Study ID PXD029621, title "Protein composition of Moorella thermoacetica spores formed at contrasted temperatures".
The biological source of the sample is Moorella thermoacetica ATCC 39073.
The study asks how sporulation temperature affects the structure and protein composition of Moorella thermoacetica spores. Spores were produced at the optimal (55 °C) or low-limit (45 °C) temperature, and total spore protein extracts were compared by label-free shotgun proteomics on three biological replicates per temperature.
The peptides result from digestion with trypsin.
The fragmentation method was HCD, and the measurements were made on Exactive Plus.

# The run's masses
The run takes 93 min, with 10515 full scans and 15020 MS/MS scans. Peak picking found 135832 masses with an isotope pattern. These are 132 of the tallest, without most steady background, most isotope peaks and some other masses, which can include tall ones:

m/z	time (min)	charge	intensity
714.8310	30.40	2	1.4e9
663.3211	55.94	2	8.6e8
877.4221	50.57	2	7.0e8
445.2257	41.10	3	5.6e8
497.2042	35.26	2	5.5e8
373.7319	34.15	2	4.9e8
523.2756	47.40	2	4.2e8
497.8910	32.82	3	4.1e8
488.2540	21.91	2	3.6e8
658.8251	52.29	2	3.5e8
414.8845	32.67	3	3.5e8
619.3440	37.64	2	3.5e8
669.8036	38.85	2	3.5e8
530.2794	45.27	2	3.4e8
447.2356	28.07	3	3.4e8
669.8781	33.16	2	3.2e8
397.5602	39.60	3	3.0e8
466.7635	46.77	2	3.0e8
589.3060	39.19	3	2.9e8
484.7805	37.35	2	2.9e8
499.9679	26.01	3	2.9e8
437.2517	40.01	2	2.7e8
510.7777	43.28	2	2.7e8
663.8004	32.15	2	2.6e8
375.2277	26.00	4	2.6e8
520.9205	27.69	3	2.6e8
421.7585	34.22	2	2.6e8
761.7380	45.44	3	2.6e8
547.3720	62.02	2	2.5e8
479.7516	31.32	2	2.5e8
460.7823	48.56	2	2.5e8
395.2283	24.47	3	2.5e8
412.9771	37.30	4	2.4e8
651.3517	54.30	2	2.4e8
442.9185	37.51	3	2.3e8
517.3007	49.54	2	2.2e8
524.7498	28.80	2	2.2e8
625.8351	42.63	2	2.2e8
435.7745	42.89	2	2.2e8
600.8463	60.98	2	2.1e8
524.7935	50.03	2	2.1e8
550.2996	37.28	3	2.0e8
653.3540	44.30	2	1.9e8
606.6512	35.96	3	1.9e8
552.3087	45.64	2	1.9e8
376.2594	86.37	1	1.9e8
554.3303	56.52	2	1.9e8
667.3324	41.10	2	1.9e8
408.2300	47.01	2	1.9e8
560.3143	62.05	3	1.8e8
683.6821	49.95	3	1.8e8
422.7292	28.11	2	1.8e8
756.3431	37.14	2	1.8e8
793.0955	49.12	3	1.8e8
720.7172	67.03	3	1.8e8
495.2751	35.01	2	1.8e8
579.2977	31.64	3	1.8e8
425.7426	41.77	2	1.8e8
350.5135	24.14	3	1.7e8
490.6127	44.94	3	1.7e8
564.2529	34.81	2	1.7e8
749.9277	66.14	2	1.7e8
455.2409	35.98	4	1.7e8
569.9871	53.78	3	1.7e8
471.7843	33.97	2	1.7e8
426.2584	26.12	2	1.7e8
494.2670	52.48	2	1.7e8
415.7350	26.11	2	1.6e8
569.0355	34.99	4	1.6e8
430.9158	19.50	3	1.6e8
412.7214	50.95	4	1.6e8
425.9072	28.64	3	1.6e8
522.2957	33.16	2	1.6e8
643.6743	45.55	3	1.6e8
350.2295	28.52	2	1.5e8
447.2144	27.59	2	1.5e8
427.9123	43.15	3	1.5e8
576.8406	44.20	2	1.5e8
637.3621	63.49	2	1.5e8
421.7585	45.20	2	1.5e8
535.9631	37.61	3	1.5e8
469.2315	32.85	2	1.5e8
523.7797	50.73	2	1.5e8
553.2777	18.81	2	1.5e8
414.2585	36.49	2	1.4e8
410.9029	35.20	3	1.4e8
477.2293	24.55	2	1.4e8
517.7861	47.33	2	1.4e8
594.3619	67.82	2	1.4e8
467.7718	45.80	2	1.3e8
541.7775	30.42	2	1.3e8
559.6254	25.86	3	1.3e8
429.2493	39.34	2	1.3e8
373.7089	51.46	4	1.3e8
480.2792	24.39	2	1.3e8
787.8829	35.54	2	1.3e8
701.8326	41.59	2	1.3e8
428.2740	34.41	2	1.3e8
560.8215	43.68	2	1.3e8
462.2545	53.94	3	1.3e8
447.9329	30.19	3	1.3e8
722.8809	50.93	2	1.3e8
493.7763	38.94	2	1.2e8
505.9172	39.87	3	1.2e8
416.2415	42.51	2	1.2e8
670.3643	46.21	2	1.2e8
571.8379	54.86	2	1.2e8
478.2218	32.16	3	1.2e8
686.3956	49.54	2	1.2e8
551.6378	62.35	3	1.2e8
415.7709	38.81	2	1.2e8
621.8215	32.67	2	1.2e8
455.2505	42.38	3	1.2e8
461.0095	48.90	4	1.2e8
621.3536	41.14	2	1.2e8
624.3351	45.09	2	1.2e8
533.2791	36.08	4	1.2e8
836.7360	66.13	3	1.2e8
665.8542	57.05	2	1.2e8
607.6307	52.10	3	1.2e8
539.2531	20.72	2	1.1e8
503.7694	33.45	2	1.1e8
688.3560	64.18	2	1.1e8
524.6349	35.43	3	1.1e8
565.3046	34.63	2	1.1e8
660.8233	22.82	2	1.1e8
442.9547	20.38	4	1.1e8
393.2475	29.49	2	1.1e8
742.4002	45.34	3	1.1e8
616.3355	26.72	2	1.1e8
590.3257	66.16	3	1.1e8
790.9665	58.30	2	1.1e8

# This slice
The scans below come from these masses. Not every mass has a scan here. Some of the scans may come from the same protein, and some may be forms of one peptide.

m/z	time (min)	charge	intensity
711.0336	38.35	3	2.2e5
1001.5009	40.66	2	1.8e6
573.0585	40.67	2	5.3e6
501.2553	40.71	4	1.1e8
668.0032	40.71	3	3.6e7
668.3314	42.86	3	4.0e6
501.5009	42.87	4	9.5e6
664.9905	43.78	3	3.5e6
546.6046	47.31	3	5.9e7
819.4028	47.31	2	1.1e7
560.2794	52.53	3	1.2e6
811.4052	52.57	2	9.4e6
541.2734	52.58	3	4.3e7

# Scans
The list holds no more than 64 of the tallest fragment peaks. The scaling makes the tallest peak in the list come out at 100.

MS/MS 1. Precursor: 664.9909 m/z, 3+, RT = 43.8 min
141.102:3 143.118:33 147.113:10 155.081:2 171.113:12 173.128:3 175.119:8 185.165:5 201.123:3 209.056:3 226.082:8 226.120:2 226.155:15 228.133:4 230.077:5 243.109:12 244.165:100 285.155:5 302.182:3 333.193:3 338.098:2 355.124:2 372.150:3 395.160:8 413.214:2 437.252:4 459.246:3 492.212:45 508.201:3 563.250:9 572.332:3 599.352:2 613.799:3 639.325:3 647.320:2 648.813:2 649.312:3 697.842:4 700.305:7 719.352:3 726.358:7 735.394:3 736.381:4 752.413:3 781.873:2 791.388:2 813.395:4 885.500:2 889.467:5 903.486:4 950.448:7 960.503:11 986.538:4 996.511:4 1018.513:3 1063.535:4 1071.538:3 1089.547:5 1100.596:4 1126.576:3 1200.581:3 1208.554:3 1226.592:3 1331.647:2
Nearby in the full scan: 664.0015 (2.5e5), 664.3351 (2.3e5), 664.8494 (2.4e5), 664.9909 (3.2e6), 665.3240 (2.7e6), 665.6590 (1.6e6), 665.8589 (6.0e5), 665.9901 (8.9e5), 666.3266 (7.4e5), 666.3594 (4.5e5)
Match: GLNQEGPAYIHIHAPC[Trioxidation]PK
ID confidence: high
From: Oxalate oxidoreductase subunit beta (Moth_1591, Q2RI42)
Interpreted peaks: 143.118 [a2] | 147.113 [y1] | 155.081 [int. GP] | 171.113 [b2] | 226.120 [int. GPA] | 226.155 [y2-H2O] | 228.133 [int. LN] | 243.109 [int. NQ] | 244.165 [y2] | 285.155 [b3] | 372.150 [int. NQE] | 395.160 [y3] | 413.214 [b4] | 459.246 [int. HIHA] | 492.212 [y4] | 563.250 [y5] | 613.799 [y10++] | 649.312 [y11++] | 697.842 [y12++] | 700.305 [y6] | 726.358 [y13++] | 781.873 [y14-H2O++] | 791.388 [b15-NH3++] | 813.395 [y7] | 950.448 [y8] | 1063.535 [y9] | 1226.592 [y10]

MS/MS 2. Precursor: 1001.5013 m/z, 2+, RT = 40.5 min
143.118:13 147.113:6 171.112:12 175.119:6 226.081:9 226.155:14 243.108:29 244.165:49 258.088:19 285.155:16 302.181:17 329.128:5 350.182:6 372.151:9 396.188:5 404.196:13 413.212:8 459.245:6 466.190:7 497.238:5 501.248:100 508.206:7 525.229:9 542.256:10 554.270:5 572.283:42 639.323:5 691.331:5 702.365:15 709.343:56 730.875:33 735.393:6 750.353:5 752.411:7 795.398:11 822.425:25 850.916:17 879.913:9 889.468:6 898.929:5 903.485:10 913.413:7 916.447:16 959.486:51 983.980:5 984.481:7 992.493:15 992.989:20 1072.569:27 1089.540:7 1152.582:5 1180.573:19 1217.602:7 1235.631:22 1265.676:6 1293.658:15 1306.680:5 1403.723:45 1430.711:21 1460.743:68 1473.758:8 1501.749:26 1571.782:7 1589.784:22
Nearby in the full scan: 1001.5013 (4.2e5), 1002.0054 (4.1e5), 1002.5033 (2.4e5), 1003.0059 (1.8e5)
Against scan 1, this peptide measures about 9.04 Da heavier. Shared peaks include that scan's b2, b3, b4, y1 and y2. Shifted by that mass: that scan's y3 to 404.196, y4 to 501.248, y5 to 572.283, y6 to 709.343, y7 to 822.425.
Match: GLNQEGPAYIHIHAPC[Carbamidomethyl]PK
ID confidence: very high
From: Oxalate oxidoreductase subunit beta (Moth_1591, Q2RI42)
Interpreted peaks: 143.118 [a2] | 147.113 [y1] | 171.112 [b2] | 226.155 [y2-H2O] | 243.108 [int. NQ] | 244.165 [y2] | 258.088 [int. PC[Carbamidomethyl]] | 285.155 [b3] | 329.128 [int. APC[Carbamidomethyl]] | 372.151 [int. NQE] | 396.188 [b4-NH3] | 404.196 [y3] | 413.212 [b4] | 459.245 [int. HIHA] | 501.248 [y4] | 525.229 [b5-NH3] | 542.256 [b5] | 572.283 [y5] | 702.365 [y12++] | 709.343 [y6] | 730.875 [y13++] | 795.398 [y14++] | 822.425 [y7] | 850.916 [y15-NH3++] | 879.913 [b16++] | 916.447 [y16++] | 959.486 [y8] | 992.493 [parent-H2O++] | 992.989 [parent-NH3++] | 1072.569 [y9] | 1152.582 [a11] | 1180.573 [b11] | 1235.631 [y10] | 1293.658 [b12] | 1306.680 [y11] | 1403.723 [y12] | 1430.711 [b13] | 1460.743 [y13] | 1473.758 [a14] | 1501.749 [b14] | 1571.782 [y14-H2O] | 1589.784 [y14]

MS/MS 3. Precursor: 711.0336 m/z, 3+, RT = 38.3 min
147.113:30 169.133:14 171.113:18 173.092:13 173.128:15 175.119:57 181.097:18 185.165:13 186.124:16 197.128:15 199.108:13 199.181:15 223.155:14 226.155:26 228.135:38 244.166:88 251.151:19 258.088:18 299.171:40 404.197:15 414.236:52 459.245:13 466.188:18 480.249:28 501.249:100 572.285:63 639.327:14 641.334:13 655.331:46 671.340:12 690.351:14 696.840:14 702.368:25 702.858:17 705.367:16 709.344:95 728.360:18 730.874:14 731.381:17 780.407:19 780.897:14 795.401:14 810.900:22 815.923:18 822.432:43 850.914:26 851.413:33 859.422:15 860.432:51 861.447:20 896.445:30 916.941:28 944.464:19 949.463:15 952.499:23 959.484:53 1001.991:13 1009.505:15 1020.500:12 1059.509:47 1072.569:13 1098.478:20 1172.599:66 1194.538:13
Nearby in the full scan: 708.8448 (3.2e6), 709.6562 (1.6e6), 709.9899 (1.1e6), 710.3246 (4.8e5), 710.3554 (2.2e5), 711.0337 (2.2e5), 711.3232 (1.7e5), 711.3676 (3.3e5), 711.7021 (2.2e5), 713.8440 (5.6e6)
Relative to scan 2, the neutral mass is about 129.09 Da heavier. Shared peaks include scan 2's y5, y6, y7, y8, y9, y12++, y13++ and y14++. Shifted by that mass, divided by the ion's charge: that scan's b3 to 414.236 (b4 here), b5 to 671.340 (b6 here), b16++ to 944.464 (b17++ here).
Match: KGLN[Deamidated]QEGPAYIHIHAPC[Carbamidomethyl]PK
ID confidence: high
From: Oxalate oxidoreductase subunit beta (Moth_1591, Q2RI42)
Interpreted peaks: 147.113 [y1] | 171.113 [int. GL] | 186.124 [b2] | 199.108 [b4-NH3++] | 223.155 [int. IH-CO] | 226.155 [y2-H2O] | 244.166 [y2] | 251.151 [int. IH] | 258.088 [int. PC[Carbamidomethyl]] | 404.197 [y3] | 414.236 [b4] | 459.245 [int. HIHA] | 466.188 [int. HAPC[Carbamidomethyl]] | 480.249 [y8++] | 501.249 [y4] | 572.285 [y5] | 655.331 [b12++] | 671.340 [b6] | 702.368 [y12++] | 702.858 [b13-H2O++] | 709.344 [y6] | 728.360 [b7] | 730.874 [y13++] | 731.381 [y13++ isotope] | 780.407 [b14++] | 795.401 [y14++] | 815.923 [b15++] | 822.432 [y7] | 850.914 [y15-NH3++] | 851.413 [y15-NH3++ isotope] | 859.422 [y15++] | 896.445 [b9] | 916.941 [y16++] | 944.464 [b17++] | 959.484 [y8] | 1001.991 [y18++] | 1059.509 [b10] | 1072.569 [y9] | 1172.599 [b11]

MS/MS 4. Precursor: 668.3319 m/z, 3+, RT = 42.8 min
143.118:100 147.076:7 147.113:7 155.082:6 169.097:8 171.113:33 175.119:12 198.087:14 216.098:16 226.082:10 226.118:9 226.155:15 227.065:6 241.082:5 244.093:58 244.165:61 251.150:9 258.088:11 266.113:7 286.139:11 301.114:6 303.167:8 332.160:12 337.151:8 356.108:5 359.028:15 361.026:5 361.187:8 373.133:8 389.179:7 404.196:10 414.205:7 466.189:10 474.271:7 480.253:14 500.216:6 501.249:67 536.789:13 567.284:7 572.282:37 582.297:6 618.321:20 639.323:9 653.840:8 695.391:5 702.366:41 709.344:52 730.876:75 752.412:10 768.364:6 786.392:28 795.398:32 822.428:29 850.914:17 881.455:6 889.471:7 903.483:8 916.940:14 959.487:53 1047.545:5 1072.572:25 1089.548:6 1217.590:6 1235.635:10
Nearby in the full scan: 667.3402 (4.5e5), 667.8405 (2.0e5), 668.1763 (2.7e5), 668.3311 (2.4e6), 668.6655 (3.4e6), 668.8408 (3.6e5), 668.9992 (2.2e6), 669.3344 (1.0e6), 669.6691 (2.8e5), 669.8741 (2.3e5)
Against scan 2, the neutral mass is about 0.99 Da heavier. Shared peaks include that scan's y6, y7, y8, y9, y10, y12++, y13++ and y14++. Moved by the same mass, divided by the ion's charge: scan 2's b3 to 286.139, y16++ to 916.940.
Match: GLN[Deamidated]QEGPAYIHIHAPC[Carbamidomethyl]PK
ID confidence: very high
From: Oxalate oxidoreductase subunit beta (Moth_1591, Q2RI42)
Interpreted peaks: 143.118 [a2] | 147.113 [y1] | 155.082 [int. GP] | 169.097 [int. PA] | 171.113 [b2] | 216.098 [int. N[Deamidated]Q-CO] | 226.118 [int. GPA] | 226.155 [y2-H2O] | 244.093 [int. N[Deamidated]Q] | 244.165 [y2] | 251.150 [int. IH] | 286.139 [b3] | 332.160 [int. PAY] | 373.133 [int. N[Deamidated]QE] | 389.179 [int. GPAY] | 404.196 [y3] | 466.189 [int. HAPC[Carbamidomethyl]] | 501.249 [y4] | 536.789 [y9++] | 572.282 [y5] | 618.321 [y10++] | 653.840 [y11++] | 695.391 [int. PAYIHI] | 702.366 [y12++] | 709.344 [y6] | 730.876 [y13++] | 786.392 [y14-H2O++] | 795.398 [y14++] | 822.428 [y7] | 850.914 [y15-NH3++] | 916.940 [y16++] | 959.487 [y8] | 1072.572 [y9] | 1235.635 [y10]

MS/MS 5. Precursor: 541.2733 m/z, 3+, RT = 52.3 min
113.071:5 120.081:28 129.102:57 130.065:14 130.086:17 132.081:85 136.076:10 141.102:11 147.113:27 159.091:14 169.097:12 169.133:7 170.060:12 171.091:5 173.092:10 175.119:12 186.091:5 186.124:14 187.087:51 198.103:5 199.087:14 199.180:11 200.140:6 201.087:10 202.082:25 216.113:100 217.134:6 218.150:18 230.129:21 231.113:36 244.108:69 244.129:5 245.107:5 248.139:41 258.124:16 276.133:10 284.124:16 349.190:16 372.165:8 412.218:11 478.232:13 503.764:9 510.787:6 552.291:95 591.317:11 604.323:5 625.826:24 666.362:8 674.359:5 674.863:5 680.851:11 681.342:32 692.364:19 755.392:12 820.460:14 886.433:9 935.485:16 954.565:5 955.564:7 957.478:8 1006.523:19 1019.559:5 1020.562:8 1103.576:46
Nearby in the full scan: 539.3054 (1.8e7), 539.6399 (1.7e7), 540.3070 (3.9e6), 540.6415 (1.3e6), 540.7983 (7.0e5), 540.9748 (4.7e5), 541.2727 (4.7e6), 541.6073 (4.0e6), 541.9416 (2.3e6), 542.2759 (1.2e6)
Match: GWQFPADKTIEMAK
ID confidence: very high
From: Oxalate oxidoreductase subunit beta (Moth_1591, Q2RI42)
Interpreted peaks: 120.081 [imm F] | 129.102 [y1-H2O] | 130.086 [y1-NH3] | 141.102 [int. PA-CO] | 147.113 [y1] | 159.091 [imm W] | 169.097 [int. PA] | 200.140 [y2-H2O] | 216.113 [a2] | 218.150 [y2] | 244.108 [b2] | 244.129 [int. DK] | 248.139 [int. QF-CO] | 276.133 [int. QF] | 284.124 [int. PAD] | 349.190 [y3] | 372.165 [b3] | 412.218 [int. PADK] | 478.232 [y4] | 503.764 [y9++] | 552.291 [y10++] | 591.317 [y5] | 625.826 [y11++] | 674.359 [y6-H2O] | 680.851 [y12-H2O++] | 681.342 [y12-NH3++] | 692.364 [y6] | 820.460 [y7] | 935.485 [y8] | 1006.523 [y9] | 1103.576 [y10]

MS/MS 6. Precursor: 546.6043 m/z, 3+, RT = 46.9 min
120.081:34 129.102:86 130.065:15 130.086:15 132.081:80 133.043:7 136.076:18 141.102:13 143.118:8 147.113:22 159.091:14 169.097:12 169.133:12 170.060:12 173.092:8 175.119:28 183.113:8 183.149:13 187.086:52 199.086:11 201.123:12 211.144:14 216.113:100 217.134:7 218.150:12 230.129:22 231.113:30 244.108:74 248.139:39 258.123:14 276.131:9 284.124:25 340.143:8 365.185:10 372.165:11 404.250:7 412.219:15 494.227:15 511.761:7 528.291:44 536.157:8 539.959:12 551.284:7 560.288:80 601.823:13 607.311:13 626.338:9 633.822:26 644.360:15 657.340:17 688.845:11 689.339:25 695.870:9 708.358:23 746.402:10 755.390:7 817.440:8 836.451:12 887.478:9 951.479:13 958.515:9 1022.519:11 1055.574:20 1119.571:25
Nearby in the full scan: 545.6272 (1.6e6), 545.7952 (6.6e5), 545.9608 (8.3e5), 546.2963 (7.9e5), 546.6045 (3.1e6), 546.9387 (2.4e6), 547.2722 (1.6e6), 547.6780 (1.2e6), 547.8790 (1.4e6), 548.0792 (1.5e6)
Relative to scan 5, this peptide measures about 15.99 Da heavier. Shared peaks include that scan's b2, b3, y1 and y2. Moved by the same mass: scan 5's y3 to 365.185, y4 to 494.227, y5 to 607.311, y6 to 708.358, y7 to 836.451.
Match: GWQFPADKTIEM[Oxidation]AK
ID confidence: very high
From: Oxalate oxidoreductase subunit beta (Moth_1591, Q2RI42)
Interpreted peaks: 120.081 [imm F] | 129.102 [y1-H2O] | 130.086 [y1-NH3] | 141.102 [int. PA-CO] | 147.113 [y1] | 159.091 [imm W] | 169.097 [int. PA] | 201.123 [y2-NH3] | 216.113 [a2] | 218.150 [y2] | 244.108 [b2] | 248.139 [int. QF-CO] | 276.131 [int. QF] | 284.124 [int. PAD] | 365.185 [y3] | 372.165 [b3] | 412.219 [int. PADK] | 494.227 [y4] | 511.761 [y9++] | 528.291 [y10-CH4SO++] | 551.284 [y10-H2O++] | 560.288 [y10++] | 601.823 [y11-CH4SO++] | 607.311 [y5] | 633.822 [y11++] | 644.360 [y6-CH4SO] | 688.845 [y12-H2O++] | 689.339 [y12-NH3++] | 708.358 [y6] | 836.451 [y7] | 887.478 [y8-CH4SO] | 951.479 [y8] | 958.515 [y9-CH4SO] | 1022.519 [y9] | 1055.574 [y10-CH4SO] | 1119.571 [y10]

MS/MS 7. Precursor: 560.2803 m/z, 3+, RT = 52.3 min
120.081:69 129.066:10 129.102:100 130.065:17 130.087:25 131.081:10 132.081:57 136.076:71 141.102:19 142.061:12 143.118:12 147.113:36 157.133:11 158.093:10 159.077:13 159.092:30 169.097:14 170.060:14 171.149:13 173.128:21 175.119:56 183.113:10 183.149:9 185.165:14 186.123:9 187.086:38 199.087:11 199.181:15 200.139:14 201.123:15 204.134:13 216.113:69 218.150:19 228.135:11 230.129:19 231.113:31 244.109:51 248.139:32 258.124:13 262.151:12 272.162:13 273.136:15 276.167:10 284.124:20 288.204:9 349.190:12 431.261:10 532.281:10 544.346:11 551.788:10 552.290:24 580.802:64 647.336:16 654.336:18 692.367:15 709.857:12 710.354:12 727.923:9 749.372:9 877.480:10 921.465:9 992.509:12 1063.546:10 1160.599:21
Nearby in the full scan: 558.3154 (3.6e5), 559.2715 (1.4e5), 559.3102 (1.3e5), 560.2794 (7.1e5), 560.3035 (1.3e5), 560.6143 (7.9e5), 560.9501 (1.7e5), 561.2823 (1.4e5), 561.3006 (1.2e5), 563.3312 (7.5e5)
Relative to scan 5, this peptide measures about 57.02 Da heavier. Recurring here: scan 5's b2, y1, y2, y3 and y6. Shifted by that mass, divided by the ion's charge: that scan's y7 to 877.480, y8 to 992.509, y9 to 1063.546, y9++ to 532.281, y10 to 1160.599.
Match: GWQFPADK[Carbamidomethyl]TIEMAK
ID confidence: moderate
From: Oxalate oxidoreductase subunit beta (Moth_1591, Q2RI42), if the peptide is right
Interpreted peaks: 120.081 [imm F] | 129.102 [y1-H2O] | 130.087 [y1-NH3] | 147.113 [y1] | 159.092 [imm W] | 200.139 [y2-H2O] | 201.123 [y2-NH3] | 216.113 [a2] | 218.150 [y2] | 244.109 [b2] | 284.124 [int. PAD] | 349.190 [y3] | 532.281 [y9++] | 580.802 [y10++] | 654.336 [y11++] | 692.367 [y6] | 709.857 [y12-NH3++] | 710.354 [y12-NH3++ isotope] | 877.480 [y7] | 992.509 [y8] | 1063.546 [y9] | 1160.599 [y10]

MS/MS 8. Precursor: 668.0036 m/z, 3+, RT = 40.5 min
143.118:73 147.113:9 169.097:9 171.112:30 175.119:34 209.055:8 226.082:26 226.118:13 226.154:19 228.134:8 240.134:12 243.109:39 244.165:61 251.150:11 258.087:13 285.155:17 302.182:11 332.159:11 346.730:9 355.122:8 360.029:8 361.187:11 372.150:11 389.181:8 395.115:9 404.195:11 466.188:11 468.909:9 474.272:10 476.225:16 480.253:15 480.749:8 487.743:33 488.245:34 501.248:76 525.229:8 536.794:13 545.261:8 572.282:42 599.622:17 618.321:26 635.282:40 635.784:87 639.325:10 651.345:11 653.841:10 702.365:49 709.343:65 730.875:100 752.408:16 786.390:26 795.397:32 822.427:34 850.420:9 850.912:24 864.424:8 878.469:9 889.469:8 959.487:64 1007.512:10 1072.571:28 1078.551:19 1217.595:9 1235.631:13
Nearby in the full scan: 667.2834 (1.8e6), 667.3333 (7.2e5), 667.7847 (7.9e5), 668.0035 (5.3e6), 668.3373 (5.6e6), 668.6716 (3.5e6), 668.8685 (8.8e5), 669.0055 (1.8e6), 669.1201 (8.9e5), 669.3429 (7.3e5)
Same neutral mass as scan 2, at another charge and at about the same time. Shared peaks include scan 2's y6, y7, y8, y9, y10, y12++, y13++ and y14++.
Match: GLNQEGPAYIHIHAPC[Carbamidomethyl]PK
ID confidence: very high
From: Oxalate oxidoreductase subunit beta (Moth_1591, Q2RI42)
Interpreted peaks: 143.118 [a2] | 147.113 [y1] | 169.097 [int. PA] | 171.112 [b2] | 226.118 [int. GPA] | 226.154 [y2-H2O] | 228.134 [int. LN] | 243.109 [int. NQ] | 244.165 [y2] | 251.150 [int. IH] | 285.155 [b3] | 332.159 [int. PAY] | 372.150 [int. NQE] | 389.181 [int. GPAY] | 404.195 [y3] | 466.188 [int. HAPC[Carbamidomethyl]] | 501.248 [y4] | 525.229 [b5-NH3] | 536.794 [y9++] | 572.282 [y5] | 618.321 [y10++] | 653.841 [y11++] | 702.365 [y12++] | 709.343 [y6] | 730.875 [y13++] | 786.390 [y14-H2O++] | 795.397 [y14++] | 822.427 [y7] | 850.420 [y15-H2O++] | 850.912 [y15-NH3++] | 959.487 [y8] | 1072.571 [y9] | 1235.631 [y10]

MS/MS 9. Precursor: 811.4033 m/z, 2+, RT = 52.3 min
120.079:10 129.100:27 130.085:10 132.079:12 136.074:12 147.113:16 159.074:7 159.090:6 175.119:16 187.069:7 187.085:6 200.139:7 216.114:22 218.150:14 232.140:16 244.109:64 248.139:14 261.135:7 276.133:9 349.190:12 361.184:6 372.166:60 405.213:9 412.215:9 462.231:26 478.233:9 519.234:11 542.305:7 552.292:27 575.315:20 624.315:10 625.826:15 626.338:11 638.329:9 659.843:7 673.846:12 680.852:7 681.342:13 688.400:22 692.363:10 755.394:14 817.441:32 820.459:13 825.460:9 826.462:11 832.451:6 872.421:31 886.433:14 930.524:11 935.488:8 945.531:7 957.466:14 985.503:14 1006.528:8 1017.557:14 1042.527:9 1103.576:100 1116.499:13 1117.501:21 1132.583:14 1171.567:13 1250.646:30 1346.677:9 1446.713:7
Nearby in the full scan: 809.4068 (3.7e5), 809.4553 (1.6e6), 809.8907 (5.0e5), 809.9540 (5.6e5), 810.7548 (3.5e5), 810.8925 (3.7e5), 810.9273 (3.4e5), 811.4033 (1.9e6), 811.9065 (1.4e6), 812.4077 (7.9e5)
The same neutral mass as scan 5, at another charge and at about the same time. Recurring here: scan 5's y4, y6, y7, y8, y9, y10, y10++ and y11++.
Match: GWQFPADKTIEMAK
ID confidence: very high
From: Oxalate oxidoreductase subunit beta (Moth_1591, Q2RI42)
Interpreted peaks: 120.079 [imm F] | 129.100 [y1-H2O] | 130.085 [y1-NH3] | 147.113 [y1] | 159.090 [imm W] | 200.139 [y2-H2O] | 216.114 [a2] | 218.150 [y2] | 244.109 [b2] | 248.139 [int. QF-CO] | 276.133 [int. QF] | 349.190 [y3] | 372.166 [b3] | 478.233 [y4] | 519.234 [b4] | 552.292 [y10++] | 625.826 [y11++] | 680.852 [y12-H2O++] | 681.342 [y12-NH3++] | 692.363 [y6] | 820.459 [y7] | 935.488 [y8] | 1006.528 [y9] | 1103.576 [y10] | 1250.646 [y11]

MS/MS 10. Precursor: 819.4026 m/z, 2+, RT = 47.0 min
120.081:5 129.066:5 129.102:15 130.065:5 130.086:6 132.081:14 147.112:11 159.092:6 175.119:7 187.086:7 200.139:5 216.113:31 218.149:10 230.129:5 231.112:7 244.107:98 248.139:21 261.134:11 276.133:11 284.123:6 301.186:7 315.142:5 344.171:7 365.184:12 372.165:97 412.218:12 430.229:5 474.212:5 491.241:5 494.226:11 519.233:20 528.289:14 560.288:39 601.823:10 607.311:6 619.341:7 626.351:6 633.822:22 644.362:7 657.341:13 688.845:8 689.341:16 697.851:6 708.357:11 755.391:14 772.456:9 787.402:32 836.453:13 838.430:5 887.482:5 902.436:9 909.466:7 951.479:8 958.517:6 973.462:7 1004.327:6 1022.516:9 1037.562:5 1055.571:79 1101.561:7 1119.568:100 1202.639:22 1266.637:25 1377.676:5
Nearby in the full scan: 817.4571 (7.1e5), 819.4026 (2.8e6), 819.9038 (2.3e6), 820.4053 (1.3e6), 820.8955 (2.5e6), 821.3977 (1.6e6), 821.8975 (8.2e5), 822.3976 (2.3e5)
Same neutral mass as scan 6, at another charge and at about the same time. Shared peaks include that scan's y5, y6, y7, y8, y9, y10, y10++ and y11++.
Match: GWQFPADKTIEM[Oxidation]AK
ID confidence: very high
From: Oxalate oxidoreductase subunit beta (Moth_1591, Q2RI42)
Interpreted peaks: 120.081 [imm F] | 129.102 [y1-H2O] | 130.086 [y1-NH3] | 147.112 [y1] | 159.092 [imm W] | 200.139 [y2-H2O] | 216.113 [a2] | 218.149 [y2] | 244.107 [b2] | 248.139 [int. QF-CO] | 276.133 [int. QF] | 284.123 [int. PAD] | 301.186 [y3-CH4SO] | 315.142 [int. WQ] | 344.171 [a3] | 365.184 [y3] | 372.165 [b3] | 412.218 [int. PADK] | 430.229 [y4-CH4SO] | 491.241 [a4] | 494.226 [y4] | 519.233 [b4] | 528.289 [y10-CH4SO++] | 560.288 [y10++] | 601.823 [y11-CH4SO++] | 607.311 [y5] | 626.351 [int. PADKTI] | 633.822 [y11++] | 644.362 [y6-CH4SO] | 688.845 [y12-H2O++] | 689.341 [y12-NH3++] | 697.851 [y12++] | 708.357 [y6] | 772.456 [y7-CH4SO] | 787.402 [parent-CH4SO++] | 836.453 [y7] | 887.482 [y8-CH4SO] | 951.479 [y8] | 958.517 [y9-CH4SO] | 1022.516 [y9] | 1055.571 [y10-CH4SO] | 1101.561 [y10-H2O] | 1119.568 [y10] | 1202.639 [y11-CH4SO] | 1266.637 [y11] | 1377.676 [y12-NH3]

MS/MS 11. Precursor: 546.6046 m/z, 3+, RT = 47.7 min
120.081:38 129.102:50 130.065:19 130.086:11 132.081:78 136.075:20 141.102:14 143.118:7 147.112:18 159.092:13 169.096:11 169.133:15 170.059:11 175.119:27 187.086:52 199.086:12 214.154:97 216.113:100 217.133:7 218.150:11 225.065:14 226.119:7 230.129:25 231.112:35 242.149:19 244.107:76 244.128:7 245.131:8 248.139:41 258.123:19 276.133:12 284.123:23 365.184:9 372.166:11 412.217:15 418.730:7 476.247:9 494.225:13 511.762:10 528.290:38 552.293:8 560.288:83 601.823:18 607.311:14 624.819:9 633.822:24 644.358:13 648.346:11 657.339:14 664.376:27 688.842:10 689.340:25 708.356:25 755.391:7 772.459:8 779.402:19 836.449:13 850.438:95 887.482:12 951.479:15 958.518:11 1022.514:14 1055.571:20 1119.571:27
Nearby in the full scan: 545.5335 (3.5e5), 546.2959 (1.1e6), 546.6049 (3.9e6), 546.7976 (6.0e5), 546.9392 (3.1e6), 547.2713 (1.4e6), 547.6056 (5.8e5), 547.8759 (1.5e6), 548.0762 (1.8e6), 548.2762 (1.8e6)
Same precursor as scan 6. The peaks in common include that scan's y6, y7, y8, y9, y9++, y10, y10++ and y11++.
Match: GWQFPADKTIEM[Oxidation]AK
ID confidence: very high
From: Oxalate oxidoreductase subunit beta (Moth_1591, Q2RI42)
Interpreted peaks: 120.081 [imm F] | 129.102 [y1-H2O] | 130.086 [y1-NH3] | 147.112 [y1] | 159.092 [imm W] | 216.113 [a2] | 218.150 [y2] | 244.107 [b2] | 284.123 [int. PAD] | 365.184 [y3] | 372.166 [b3] | 412.217 [int. PADK] | 418.730 [y7++] | 476.247 [y8++] | 494.225 [y4] | 511.762 [y9++] | 528.290 [y10-CH4SO++] | 560.288 [y10++] | 601.823 [y11-CH4SO++] | 607.311 [y5] | 624.819 [y11-H2O++] | 633.822 [y11++] | 644.358 [y6-CH4SO] | 688.842 [y12-H2O++] | 689.340 [y12-NH3++] | 708.356 [y6] | 772.459 [y7-CH4SO] | 836.449 [y7] | 887.482 [y8-CH4SO] | 951.479 [y8] | 958.518 [y9-CH4SO] | 1022.514 [y9] | 1055.571 [y10-CH4SO] | 1119.571 [y10]

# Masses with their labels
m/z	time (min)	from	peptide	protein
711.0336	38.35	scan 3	KGLN[Deamidated]QEGPAYIHIHAPC[Carbamidomethyl]PK	Moth_1591
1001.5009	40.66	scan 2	GLNQEGPAYIHIHAPC[Carbamidomethyl]PK	Moth_1591
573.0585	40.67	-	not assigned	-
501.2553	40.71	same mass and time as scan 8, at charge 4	GLNQEGPAYIHIHAPC[Carbamidomethyl]PK	Moth_1591
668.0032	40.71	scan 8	GLNQEGPAYIHIHAPC[Carbamidomethyl]PK	Moth_1591
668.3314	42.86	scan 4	GLN[Deamidated]QEGPAYIHIHAPC[Carbamidomethyl]PK	Moth_1591
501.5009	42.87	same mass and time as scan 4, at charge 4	GLN[Deamidated]QEGPAYIHIHAPC[Carbamidomethyl]PK	Moth_1591
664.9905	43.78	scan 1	GLNQEGPAYIHIHAPC[Trioxidation]PK	Moth_1591
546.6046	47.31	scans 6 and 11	GWQFPADKTIEM[Oxidation]AK	Moth_1591
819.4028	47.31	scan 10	GWQFPADKTIEM[Oxidation]AK	Moth_1591
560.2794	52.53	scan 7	GWQFPADK[Carbamidomethyl]TIEMAK (uncertain)	Moth_1591, if the peptide is right
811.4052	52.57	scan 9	GWQFPADKTIEMAK	Moth_1591
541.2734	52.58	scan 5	GWQFPADKTIEMAK	Moth_1591

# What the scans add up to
- Scans 1, 2, 3, 4, 5, 6, 8, 9, 10 and 11: 3 peptides of Oxalate oxidoreductase subunit beta (Moth_1591, Q2RI42). These scans cover residues 209-241 of its 314 residues. Scan 7 may belong here too.